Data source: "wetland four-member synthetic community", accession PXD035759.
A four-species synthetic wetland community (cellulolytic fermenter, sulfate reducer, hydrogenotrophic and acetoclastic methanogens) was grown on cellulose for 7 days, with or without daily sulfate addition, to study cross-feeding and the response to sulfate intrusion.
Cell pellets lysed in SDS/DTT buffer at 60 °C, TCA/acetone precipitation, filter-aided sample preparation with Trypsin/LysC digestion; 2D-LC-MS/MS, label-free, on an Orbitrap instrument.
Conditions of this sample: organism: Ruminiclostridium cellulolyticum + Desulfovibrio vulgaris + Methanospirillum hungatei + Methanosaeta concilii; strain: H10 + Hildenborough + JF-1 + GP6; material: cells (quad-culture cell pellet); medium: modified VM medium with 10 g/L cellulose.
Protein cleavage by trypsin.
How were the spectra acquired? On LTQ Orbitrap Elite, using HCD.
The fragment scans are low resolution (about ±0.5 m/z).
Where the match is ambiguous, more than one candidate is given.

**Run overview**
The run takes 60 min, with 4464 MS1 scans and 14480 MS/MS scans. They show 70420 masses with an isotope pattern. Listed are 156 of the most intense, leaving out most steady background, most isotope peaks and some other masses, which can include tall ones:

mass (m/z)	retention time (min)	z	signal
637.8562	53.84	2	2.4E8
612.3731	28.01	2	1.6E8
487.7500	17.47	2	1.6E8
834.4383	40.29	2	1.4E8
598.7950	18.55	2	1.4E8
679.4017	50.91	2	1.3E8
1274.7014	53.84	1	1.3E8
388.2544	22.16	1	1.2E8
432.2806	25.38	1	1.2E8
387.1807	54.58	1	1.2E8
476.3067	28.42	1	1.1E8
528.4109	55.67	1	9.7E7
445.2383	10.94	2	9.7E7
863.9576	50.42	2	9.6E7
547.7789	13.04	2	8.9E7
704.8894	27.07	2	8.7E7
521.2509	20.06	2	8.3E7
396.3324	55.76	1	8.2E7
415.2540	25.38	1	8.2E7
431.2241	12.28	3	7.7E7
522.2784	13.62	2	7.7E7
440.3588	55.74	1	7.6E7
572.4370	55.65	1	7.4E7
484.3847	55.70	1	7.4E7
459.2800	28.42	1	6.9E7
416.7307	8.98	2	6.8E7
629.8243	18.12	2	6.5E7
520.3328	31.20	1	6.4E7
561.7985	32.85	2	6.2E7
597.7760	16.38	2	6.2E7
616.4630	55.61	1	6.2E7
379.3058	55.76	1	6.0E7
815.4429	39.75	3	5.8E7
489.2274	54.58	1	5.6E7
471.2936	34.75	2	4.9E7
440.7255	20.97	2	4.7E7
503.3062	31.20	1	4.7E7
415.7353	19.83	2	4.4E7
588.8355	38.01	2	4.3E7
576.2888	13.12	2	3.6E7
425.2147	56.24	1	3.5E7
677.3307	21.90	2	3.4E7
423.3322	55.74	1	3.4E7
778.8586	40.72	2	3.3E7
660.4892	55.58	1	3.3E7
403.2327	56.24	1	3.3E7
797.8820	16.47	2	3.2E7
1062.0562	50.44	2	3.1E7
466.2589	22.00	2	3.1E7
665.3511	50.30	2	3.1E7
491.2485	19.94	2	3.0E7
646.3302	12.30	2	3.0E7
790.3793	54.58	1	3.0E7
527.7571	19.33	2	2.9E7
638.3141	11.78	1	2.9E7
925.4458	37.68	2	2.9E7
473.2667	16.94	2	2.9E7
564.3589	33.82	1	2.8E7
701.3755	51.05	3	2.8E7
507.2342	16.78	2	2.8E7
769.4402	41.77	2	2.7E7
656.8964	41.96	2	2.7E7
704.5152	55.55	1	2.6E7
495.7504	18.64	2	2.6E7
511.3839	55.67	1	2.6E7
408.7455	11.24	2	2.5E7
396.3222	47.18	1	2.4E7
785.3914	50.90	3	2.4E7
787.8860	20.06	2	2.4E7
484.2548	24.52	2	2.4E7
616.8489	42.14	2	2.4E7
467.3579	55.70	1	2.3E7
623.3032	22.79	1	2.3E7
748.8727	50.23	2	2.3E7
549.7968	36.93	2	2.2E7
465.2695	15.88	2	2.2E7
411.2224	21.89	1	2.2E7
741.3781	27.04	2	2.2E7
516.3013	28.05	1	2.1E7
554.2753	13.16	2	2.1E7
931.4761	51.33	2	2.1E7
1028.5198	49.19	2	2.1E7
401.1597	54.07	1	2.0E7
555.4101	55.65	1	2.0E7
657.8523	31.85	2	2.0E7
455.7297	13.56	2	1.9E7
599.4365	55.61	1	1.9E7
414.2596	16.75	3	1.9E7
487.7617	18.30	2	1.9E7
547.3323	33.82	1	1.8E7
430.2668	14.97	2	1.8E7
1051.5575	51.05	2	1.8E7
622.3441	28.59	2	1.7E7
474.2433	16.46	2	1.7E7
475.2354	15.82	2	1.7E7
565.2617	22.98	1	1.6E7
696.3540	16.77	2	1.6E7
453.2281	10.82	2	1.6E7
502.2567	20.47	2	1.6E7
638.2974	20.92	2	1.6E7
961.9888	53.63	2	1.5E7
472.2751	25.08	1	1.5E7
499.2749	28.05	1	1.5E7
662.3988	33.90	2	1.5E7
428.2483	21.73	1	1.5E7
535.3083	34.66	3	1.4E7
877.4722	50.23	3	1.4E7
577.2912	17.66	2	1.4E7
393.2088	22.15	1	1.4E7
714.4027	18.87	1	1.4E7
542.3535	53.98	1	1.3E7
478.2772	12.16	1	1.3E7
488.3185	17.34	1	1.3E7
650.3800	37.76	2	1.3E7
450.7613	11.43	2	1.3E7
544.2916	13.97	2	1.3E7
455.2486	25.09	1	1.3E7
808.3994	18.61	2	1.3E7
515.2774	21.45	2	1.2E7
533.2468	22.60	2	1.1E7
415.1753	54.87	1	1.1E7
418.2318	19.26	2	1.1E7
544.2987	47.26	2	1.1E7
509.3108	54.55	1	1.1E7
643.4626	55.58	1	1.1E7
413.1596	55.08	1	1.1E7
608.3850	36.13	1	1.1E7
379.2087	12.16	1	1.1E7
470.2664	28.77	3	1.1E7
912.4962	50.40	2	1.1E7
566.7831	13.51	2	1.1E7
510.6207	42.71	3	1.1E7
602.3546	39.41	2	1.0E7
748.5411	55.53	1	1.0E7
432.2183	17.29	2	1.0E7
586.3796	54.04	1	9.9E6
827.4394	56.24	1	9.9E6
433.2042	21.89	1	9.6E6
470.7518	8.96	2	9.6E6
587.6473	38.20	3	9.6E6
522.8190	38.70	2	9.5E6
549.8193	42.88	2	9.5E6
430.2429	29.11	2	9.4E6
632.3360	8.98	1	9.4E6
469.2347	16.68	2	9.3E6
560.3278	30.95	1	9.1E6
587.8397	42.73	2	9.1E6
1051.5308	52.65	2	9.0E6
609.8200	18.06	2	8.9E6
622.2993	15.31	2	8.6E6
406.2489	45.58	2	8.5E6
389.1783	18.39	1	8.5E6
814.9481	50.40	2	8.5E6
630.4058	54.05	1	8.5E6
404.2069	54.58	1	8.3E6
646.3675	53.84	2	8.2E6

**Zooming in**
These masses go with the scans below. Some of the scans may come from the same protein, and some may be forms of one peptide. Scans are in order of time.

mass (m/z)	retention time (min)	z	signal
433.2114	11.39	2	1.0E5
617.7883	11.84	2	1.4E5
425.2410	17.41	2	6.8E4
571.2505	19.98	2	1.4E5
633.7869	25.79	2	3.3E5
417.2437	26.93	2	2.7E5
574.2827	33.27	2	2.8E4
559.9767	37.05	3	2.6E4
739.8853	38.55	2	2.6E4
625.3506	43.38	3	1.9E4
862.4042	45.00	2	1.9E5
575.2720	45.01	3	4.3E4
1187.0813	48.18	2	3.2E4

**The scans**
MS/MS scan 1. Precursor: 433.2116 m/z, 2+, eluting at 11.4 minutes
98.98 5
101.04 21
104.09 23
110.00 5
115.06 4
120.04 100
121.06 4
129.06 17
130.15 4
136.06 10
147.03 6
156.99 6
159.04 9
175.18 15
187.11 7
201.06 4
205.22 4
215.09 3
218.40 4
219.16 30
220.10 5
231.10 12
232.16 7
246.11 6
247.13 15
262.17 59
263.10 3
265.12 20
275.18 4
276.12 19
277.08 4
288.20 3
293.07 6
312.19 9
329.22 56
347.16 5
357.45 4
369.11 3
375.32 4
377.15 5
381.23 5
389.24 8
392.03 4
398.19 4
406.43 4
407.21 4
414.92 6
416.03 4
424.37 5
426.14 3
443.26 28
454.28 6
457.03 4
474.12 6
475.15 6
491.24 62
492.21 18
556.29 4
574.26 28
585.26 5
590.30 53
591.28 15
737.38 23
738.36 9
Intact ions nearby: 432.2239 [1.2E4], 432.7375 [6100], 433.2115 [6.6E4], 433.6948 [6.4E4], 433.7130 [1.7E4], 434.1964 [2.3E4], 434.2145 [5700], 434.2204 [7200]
Peaks accounted for: 120.04 [immonium F], 491.24 [y(4)], 262.17 [y(2)], 590.30 [y(5)], 737.38 [y(6)], 101.04 [a(2)], 276.12 [b(3)], 492.21 [y(4) iso1], 129.06 [b(2)], 175.18 [y(1)], 591.28 [y(5) iso1], 738.36 [y(6) iso1], 377.15 [y(3)], 375.32 [b(4)]
Proposed sequence: GAFVNDSR, 99%
From: Inositol-1-monophosphatase (Ccel_2471, B8I634)

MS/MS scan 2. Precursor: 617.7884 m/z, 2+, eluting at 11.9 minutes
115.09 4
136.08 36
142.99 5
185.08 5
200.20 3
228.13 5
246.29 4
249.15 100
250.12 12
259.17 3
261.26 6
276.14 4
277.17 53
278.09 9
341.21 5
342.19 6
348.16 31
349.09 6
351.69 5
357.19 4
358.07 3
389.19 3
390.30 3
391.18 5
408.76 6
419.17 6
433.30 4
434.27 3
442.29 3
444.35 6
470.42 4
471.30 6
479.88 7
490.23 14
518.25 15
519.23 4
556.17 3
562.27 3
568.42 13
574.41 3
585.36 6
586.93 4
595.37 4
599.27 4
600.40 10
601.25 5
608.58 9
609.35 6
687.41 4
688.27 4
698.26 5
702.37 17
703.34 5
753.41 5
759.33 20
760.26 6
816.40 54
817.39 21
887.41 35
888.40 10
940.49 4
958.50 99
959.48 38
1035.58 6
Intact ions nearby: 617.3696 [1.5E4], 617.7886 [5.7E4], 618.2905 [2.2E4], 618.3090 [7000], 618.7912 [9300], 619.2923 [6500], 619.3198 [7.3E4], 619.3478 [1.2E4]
Peaks accounted for: 249.15 [a(2)], 958.50 [y(12)], 816.40 [y(10)], 277.17 [b(2)], 959.48 [y(12) iso1], 887.41 [y(11)], 348.16 [b(3)], 817.39 [y(10) iso1], 759.33 [y(9)], 702.37 [y(8)], 490.23 [y(6)], 888.40 [y(11) iso1], 608.58 [prec-H2O++], 479.88 [y(12)++], 261.26 [y(3)], 419.17 [b(4)], 444.35 [y(11)++], 760.26 [y(9) iso1], 408.76 [y(10)++], 351.69 [y(8)++], 703.34 [y(8) iso1], 391.18 [a(4)], 433.30 [y(5)], 940.49 [y(12)-H2O], 259.17 [b(2)-H2O]
Proposed sequence: YIAAGGPDGGDGGK, 99%
From: GTPase Obg (obg, B8I179)

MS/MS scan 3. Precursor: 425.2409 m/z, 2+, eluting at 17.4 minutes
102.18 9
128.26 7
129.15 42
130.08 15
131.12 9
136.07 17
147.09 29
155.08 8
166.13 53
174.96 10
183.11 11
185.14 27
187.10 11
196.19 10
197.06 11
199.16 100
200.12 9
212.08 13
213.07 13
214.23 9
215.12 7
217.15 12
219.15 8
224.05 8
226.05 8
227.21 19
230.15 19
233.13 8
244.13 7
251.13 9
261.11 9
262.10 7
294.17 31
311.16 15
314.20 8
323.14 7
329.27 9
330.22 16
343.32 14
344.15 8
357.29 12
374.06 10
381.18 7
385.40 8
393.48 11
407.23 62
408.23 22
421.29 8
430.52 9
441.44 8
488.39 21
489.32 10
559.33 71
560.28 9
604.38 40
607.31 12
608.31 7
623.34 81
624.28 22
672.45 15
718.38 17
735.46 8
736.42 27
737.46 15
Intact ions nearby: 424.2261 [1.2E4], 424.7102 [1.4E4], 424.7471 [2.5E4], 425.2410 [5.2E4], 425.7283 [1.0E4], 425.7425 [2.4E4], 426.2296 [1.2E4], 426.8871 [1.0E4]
Peaks accounted for: 199.16 [a(2)], 623.34 [y(5)], 407.23 [y(3)], 129.15 [y(1)-H2O], 294.17 [y(2)], 147.09 [y(1)], 736.42 [y(6)], 624.28 [y(5) iso1], 408.23 [y(3) iso1], 227.21 [b(2)], 718.38 [y(6)-H2O], 737.46 [y(6) iso1], 314.20 [b(3)]
Proposed sequence: LLSEIM(ox)K, 99%
From: Glycerol-3-phosphate dehydrogenase [NAD(P)+] (gpsA, B8I440)

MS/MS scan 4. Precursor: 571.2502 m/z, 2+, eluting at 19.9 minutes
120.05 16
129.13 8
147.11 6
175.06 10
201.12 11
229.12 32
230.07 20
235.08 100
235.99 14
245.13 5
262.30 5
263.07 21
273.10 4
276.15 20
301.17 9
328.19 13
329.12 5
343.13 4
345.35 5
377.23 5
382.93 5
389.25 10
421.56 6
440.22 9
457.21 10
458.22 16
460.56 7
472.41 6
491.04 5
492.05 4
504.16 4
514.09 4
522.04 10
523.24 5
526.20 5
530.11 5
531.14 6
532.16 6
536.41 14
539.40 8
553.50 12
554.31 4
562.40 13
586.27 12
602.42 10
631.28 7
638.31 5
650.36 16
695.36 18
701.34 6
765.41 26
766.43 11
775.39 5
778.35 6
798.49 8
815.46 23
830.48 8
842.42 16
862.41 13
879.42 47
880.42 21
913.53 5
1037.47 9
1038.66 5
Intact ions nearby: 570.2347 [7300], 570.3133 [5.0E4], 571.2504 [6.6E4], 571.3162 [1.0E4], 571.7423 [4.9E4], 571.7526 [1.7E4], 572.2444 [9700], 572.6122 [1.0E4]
Peaks accounted for: 235.08 [a(2)], 879.42 [y(7)], 765.41 [y(6)], 880.42 [y(7) iso1], 263.07 [b(2)], 276.15 [y(2)], 120.05 [immonium F], 650.36 [y(5)], 536.41 [y(4)], 562.40 [prec-H2O++], 862.41 [y(7)-NH3], 766.43 [y(6) iso1], 389.25 [y(3)], 175.06 [y(1)], 440.22 [y(7)++], 245.13 [b(2)-H2O], 377.23 [b(3)]
Proposed sequence: DFNDNM(ox)LTR, 99%
From: Flavin reductase like domain-containing protein (Ccel_1037, B8I9D9)

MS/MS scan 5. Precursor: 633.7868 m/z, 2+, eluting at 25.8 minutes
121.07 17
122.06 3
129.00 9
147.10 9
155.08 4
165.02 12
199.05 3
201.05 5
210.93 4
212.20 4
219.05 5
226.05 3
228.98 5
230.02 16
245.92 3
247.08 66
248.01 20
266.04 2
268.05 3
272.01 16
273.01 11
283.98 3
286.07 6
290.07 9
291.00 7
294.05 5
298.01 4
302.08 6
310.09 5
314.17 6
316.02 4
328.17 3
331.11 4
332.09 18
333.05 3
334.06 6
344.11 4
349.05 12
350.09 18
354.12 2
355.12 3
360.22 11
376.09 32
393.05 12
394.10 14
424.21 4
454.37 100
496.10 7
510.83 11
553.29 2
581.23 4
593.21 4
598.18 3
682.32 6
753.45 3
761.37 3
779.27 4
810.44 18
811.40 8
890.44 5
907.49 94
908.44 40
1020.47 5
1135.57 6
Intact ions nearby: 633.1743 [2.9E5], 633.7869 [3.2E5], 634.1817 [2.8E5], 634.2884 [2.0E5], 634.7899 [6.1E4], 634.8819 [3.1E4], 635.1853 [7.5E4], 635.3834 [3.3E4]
Peaks accounted for: 454.37 [y(8)++], 907.49 [y(8)], 247.08 [b(2)], 908.44 [y(8) iso1], 810.44 [y(7)], 332.09 [a(3)], 360.22 [b(3)], 510.83 [y(9)++], 147.10 [y(1)], 811.40 [y(7) iso1], 1135.57 [y(10)], 682.32 [y(5)], 310.09 [y(2)], 219.05 [a(2)], 1020.47 [y(9)], 890.44 [y(8)-NH3], 424.21 [y(3)], 753.45 [y(6)], 553.29 [y(4)]
Proposed sequence: MDIPGAEENYK, 99%
From: GTPase Obg (obg, B8I179)

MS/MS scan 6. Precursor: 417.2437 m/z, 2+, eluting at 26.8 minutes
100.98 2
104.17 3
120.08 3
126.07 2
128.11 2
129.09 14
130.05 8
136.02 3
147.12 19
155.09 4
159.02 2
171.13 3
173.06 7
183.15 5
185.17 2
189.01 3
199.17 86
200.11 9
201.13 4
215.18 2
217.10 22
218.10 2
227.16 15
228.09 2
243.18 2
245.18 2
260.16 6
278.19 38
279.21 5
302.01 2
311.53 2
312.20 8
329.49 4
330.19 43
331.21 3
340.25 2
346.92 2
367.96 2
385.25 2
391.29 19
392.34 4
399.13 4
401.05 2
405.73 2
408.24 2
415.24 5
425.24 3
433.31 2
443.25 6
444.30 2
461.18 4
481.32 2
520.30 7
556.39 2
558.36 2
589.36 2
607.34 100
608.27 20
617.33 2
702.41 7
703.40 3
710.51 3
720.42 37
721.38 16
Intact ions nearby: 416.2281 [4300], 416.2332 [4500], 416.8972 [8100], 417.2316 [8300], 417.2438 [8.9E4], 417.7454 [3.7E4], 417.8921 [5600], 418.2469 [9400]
Against scan 3, the neutral mass is about 15.99 Da lighter. The peaks in common include scan 3's b(2) and y(1). Shifted by that mass: that scan's y(2) to 278.19, y(3) to 391.29, y(5) to 607.34, y(6) to 720.42.
Peaks accounted for: 607.34 [y(5)], 199.17 [a(2)], 278.19 [y(2)], 720.42 [y(6)], 608.27 [y(5) iso1], 391.29 [y(3)], 147.12 [y(1)], 721.38 [y(6) iso1], 227.16 [b(2)], 129.09 [y(1)-H2O], 702.41 [y(6)-H2O], 520.30 [y(4)], 260.16 [y(2)-H2O], 443.25 [b(4)], 415.24 [a(4)], 392.34 [y(3) iso1], 104.17 [immonium M], 425.24 [b(4)-H2O], 444.30 [b(4) iso1], 556.39 [b(5)], 589.36 [y(5)-H2O]
Proposed sequence: LLSEIMK, 99%
From: Glycerol-3-phosphate dehydrogenase [NAD(P)+] (gpsA, B8I440)

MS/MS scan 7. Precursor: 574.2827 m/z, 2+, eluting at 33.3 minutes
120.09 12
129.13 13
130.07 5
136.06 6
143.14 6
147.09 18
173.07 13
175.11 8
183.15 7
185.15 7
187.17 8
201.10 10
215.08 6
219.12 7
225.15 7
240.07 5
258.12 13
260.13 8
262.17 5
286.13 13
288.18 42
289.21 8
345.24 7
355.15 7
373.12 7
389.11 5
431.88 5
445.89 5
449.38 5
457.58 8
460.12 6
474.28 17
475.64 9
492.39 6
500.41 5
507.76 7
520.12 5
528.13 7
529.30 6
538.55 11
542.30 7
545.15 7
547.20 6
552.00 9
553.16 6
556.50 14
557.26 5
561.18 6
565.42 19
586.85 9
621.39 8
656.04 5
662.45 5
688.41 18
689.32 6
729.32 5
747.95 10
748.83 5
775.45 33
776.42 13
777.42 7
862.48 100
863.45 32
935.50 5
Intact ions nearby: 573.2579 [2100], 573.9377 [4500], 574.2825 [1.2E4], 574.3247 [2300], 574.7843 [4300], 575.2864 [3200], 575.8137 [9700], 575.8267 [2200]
Peaks accounted for: 862.48 [y(8)], 288.18 [y(2)], 775.45 [y(7)], 863.45 [y(8) iso1], 565.42 [prec-H2O++], 688.41 [y(6)], 474.28 [y(4)], 776.42 [y(7) iso1], 173.07 [b(2)], 258.12 [a(3)], 286.13 [b(3)], 175.11 [y(1)], 373.12 [b(4)], 355.15 [b(4)-H2O], 345.24 [a(4)], 460.12 [b(5)], 689.32 [y(6) iso1]
Proposed sequence: DGISSDVADLR, 99%
From: Orotate phosphoribosyltransferase (Ccel_0620, B8I777)

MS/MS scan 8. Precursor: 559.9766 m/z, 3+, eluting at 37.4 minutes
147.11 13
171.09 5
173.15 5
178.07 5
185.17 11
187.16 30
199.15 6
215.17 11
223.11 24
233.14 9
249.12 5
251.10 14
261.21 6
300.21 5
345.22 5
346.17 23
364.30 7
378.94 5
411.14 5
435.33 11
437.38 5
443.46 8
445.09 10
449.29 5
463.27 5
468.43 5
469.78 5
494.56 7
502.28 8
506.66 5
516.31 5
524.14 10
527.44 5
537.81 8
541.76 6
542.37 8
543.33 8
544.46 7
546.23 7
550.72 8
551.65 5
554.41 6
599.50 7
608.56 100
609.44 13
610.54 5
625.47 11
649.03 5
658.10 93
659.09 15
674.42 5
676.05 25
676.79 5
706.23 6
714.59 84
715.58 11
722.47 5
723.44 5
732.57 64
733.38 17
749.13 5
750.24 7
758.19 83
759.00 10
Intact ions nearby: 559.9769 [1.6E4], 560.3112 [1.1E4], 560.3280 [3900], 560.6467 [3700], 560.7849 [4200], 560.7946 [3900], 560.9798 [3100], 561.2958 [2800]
Peaks accounted for: 608.56 [y(11)++], 658.10 [y(12)++], 714.59 [y(13)++], 758.19 [y(14)++], 732.57 [y(7)], 223.11 [a(2)], 346.17 [b(3)-H2O], 733.38 [y(7) iso1], 251.10 [b(2)], 147.11 [y(1)], 445.09 [y(8)++], 233.14 [b(2)-H2O], 502.28 [y(9)++], 364.30 [b(3)], 463.27 [b(4)]
Proposed sequence: YSLVVIDRLQGGTEK, 99%
From: Orotate phosphoribosyltransferase (Ccel_0620, B8I777)

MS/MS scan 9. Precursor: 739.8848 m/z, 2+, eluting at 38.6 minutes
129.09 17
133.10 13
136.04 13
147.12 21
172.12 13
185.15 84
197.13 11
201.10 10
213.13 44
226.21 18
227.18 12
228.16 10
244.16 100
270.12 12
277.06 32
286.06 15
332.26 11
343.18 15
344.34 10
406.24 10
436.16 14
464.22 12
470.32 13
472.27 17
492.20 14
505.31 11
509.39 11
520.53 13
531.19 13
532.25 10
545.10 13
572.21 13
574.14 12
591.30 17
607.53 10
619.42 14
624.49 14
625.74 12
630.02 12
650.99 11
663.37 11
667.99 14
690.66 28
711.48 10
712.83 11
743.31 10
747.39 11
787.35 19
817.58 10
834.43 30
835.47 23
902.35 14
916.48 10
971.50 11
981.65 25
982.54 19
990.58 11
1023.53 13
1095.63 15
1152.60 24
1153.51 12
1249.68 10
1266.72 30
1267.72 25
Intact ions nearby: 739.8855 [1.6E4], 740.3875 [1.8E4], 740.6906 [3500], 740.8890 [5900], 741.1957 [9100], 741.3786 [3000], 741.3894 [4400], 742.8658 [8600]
Peaks accounted for: 244.16 [y(2)], 185.15 [a(2)], 213.13 [b(2)], 1266.72 [y(11)], 834.43 [y(7)], 981.65 [y(8)], 1267.72 [y(11) iso1], 1152.60 [y(10)], 147.12 [y(1)], 982.54 [y(8) iso1], 226.21 [y(2)-H2O], 472.27 [y(4)], 129.09 [y(1)-H2O], 1095.63 [y(9)], 343.18 [y(3)], 619.42 [y(5)], 470.32 [a(5)], 1153.51 [y(10) iso1], 747.39 [y(6)]
Proposed sequence: VLNGNFSQFEVPK, 99%
From: HI0933 family protein (Ccel_1058, B8I9F8)

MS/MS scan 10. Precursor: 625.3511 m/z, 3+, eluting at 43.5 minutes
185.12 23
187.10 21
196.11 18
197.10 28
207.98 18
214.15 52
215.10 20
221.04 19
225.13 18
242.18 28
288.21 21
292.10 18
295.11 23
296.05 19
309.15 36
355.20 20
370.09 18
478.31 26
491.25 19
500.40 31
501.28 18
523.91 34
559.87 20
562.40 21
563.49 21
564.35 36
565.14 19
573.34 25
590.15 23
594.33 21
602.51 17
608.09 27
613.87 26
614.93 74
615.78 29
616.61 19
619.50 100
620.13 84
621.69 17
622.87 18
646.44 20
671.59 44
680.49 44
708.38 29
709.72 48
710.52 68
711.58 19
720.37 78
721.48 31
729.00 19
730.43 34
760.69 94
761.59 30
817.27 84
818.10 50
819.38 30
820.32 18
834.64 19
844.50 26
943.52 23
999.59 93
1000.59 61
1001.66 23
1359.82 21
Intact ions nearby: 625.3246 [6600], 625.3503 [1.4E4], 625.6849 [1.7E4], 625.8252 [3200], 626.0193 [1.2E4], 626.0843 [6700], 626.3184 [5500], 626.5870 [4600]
Peaks accounted for: 619.50 [prec-H2O+++], 760.69 [y(14)++], 999.59 [y(9)], 817.27 [y(15)++], 1000.59 [y(9) iso1], 214.15 [a(2)], 709.72 [y(13)++], 564.35 [y(10)++], 730.43 [y(6)], 500.40 [y(9)++], 242.18 [b(2)], 288.21 [y(2)], 355.20 [b(3)], 225.13 [b(2)-NH3]
Proposed sequence: QILTGAYKPGDSLIELR, 99%
From: Transcriptional regulator, GntR family (Ccel_2175, B8I484)

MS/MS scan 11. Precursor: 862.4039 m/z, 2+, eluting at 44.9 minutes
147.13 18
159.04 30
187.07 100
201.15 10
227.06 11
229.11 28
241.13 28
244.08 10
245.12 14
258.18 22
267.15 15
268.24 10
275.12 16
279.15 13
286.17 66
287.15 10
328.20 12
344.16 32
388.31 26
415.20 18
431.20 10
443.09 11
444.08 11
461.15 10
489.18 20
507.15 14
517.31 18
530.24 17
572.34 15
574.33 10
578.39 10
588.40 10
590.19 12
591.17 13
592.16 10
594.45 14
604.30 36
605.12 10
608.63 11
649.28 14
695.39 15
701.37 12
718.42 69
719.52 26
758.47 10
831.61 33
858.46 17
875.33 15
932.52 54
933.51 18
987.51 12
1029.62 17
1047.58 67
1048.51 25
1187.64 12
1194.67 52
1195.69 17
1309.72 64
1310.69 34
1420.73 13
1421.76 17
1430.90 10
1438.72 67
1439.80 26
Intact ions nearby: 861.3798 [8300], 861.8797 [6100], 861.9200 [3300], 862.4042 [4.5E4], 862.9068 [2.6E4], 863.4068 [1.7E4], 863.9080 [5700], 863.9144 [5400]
Peaks accounted for: 187.07 [b(2)], 718.42 [y(6)], 1047.58 [y(9)], 1438.72 [y(12)], 286.17 [b(3)], 1309.72 [y(11)], 932.52 [y(8)], 1194.67 [y(10)], 604.30 [y(5)], 1310.69 [y(11) iso1], 831.61 [y(7)], 159.04 [a(2)], 1439.80 [y(12) iso1], 719.52 [y(6) iso1], 388.31 [y(3)], 1048.51 [y(9) iso1], 258.18 [a(3) or y(2)-NH3], 415.20 [b(4)], 147.13 [y(1)], 933.51 [y(8) iso1], 517.31 [y(4)], 1195.69 [y(10) iso1], 530.24 [b(5)], 275.12 [y(2)], 875.33 [b(8)-H2O], 649.28 [a(6)], 1420.73 [y(12)-H2O], 701.37 [y(6)-NH3], 605.12 [y(5) iso1]
Proposed sequence: DAVEDFDTINSELQK, 99%
From: GTPase Obg (obg, B8I179)

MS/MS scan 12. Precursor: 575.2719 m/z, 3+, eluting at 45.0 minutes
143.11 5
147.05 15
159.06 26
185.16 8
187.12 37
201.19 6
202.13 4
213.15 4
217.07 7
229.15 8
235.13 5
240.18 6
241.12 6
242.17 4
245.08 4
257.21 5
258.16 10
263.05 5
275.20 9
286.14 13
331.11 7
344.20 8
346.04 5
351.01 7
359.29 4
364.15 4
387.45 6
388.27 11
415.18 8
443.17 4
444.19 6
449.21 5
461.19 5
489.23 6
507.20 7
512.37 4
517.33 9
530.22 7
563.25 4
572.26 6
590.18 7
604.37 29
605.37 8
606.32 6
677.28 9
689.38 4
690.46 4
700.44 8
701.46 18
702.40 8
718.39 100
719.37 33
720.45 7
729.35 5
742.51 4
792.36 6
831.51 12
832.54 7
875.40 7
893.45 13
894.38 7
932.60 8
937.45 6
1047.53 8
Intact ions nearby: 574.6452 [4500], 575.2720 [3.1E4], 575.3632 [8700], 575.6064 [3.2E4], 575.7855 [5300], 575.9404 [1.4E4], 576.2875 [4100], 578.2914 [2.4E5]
Same neutral mass as scan 11, at another charge and at about the same time. Recurring here: scan 11's y(2), y(3), y(4), y(5), y(6), y(7), y(8) and y(9).
Peaks accounted for: 718.39 [y(6)], 187.12 [b(2)], 719.37 [y(6) iso1], 604.37 [y(5)], 159.06 [a(2)], 701.46 [y(6)-NH3], 147.05 [y(1)], 286.14 [b(3)], 893.45 [b(8)], 831.51 [y(7)], 388.27 [y(3)], 258.16 [a(3) or y(2)-NH3], 275.20 [y(2)], 677.28 [b(6)], 517.33 [y(4)], 415.18 [b(4)], 605.37 [y(5) iso1], 1047.53 [y(9)], 932.60 [y(8)], 702.40 [y(6)-NH3 iso1], 700.44 [y(6)-H2O], 875.40 [b(8)-H2O], 530.22 [b(5)], 832.54 [y(7) iso1], 894.38 [b(8) iso1], 792.36 [b(7)], 257.21 [y(2)-H2O]
Proposed sequence: DAVEDFDTINSELQK, 99%
From: GTPase Obg (obg, B8I179)

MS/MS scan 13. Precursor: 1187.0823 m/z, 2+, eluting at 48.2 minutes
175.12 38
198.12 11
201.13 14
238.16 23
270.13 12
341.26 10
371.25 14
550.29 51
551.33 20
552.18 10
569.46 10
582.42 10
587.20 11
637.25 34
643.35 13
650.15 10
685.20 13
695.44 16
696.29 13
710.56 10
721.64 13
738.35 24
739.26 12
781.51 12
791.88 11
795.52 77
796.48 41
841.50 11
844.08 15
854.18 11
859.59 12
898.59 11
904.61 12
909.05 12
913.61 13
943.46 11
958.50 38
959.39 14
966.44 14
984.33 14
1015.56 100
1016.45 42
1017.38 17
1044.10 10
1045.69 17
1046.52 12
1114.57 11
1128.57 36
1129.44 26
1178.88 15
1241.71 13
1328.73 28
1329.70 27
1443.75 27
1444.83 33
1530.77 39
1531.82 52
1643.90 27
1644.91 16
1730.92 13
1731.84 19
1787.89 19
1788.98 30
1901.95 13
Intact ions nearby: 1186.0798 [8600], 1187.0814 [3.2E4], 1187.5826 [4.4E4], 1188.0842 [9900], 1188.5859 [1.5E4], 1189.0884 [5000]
Peaks accounted for: 1015.56 [y(9)], 795.52 [y(7)], 550.29 [y(4)], 1016.45 [y(9) iso1], 796.48 [y(7) iso1], 1530.77 [y(14)], 958.50 [y(8)], 175.12 [y(1)], 1128.57 [y(10)], 637.25 [y(5)], 1328.73 [y(12)], 1443.75 [y(13)], 1329.70 [y(12) iso1], 1643.90 [y(15)], 1129.44 [y(10) iso1], 738.35 [y(6)], 551.33 [y(4) iso1], 1787.89 [y(17)], 1045.69 [b(11)], 1644.91 [y(15) iso1], 959.39 [y(8) iso1], 371.25 [b(4)], 913.61 [b(10)-NH3], 1901.95 [y(18)], 1730.92 [y(16)], 1241.71 [y(11)], 643.35 [b(7)], 739.26 [y(6) iso1], 270.13 [b(3)], 1046.52 [b(11) iso1], 1114.57 [b(12)-H2O], 569.46 [b(6)-NH3]
Proposed sequence: IGVTTNGSLSDSLLGYGTSPYDR, 99%
From: Inositol-1-monophosphatase (Ccel_2471, B8I634)

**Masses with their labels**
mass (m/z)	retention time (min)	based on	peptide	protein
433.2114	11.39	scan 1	GAFVNDSR	Inositol-1-monophosphatase (B8I634)
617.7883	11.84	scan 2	YIAAGGPDGGDGGK	obg
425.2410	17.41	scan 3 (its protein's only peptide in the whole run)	LLSEIM(ox)K	gpsA (rests on one peptide)
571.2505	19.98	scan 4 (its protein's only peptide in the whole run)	DFNDNM(ox)LTR	Flavin reductase like domain-containing protein (B8I9D9) (rests on one peptide)
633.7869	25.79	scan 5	MDIPGAEENYK	obg
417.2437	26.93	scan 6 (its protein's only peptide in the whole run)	LLSEIMK	gpsA (rests on one peptide)
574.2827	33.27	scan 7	DGISSDVADLR	Orotate phosphoribosyltransferase (B8I777)
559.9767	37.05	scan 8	YSLVVIDRLQGGTEK	Orotate phosphoribosyltransferase (B8I777)
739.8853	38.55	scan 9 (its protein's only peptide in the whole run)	VLNGNFSQFEVPK	HI0933 family protein (B8I9F8) (rests on one peptide)
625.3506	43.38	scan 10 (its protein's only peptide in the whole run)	QILTGAYKPGDSLIELR	Transcriptional regulator, GntR family (B8I484) (rests on one peptide)
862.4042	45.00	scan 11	DAVEDFDTINSELQK	obg
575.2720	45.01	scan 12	DAVEDFDTINSELQK	obg
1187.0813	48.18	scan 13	IGVTTNGSLSDSLLGYGTSPYDR	Inositol-1-monophosphatase (B8I634)

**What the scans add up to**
- Scans 1 and 13: 2 peptides of Inositol-1-monophosphatase (Ccel_2471, B8I634). These scans cover residues 134-164 of its 261 residues.
- Scans 2, 5, 11 and 12: 3 peptides of GTPase Obg (obg, B8I179). These scans cover residues 27-40, 253-267 and 284-294 of its 425 residues.
- Scans 7 and 8: 2 peptides of Orotate phosphoribosyltransferase (Ccel_0620, B8I777). These scans cover residues 143-153 and 187-201 of its 285 residues.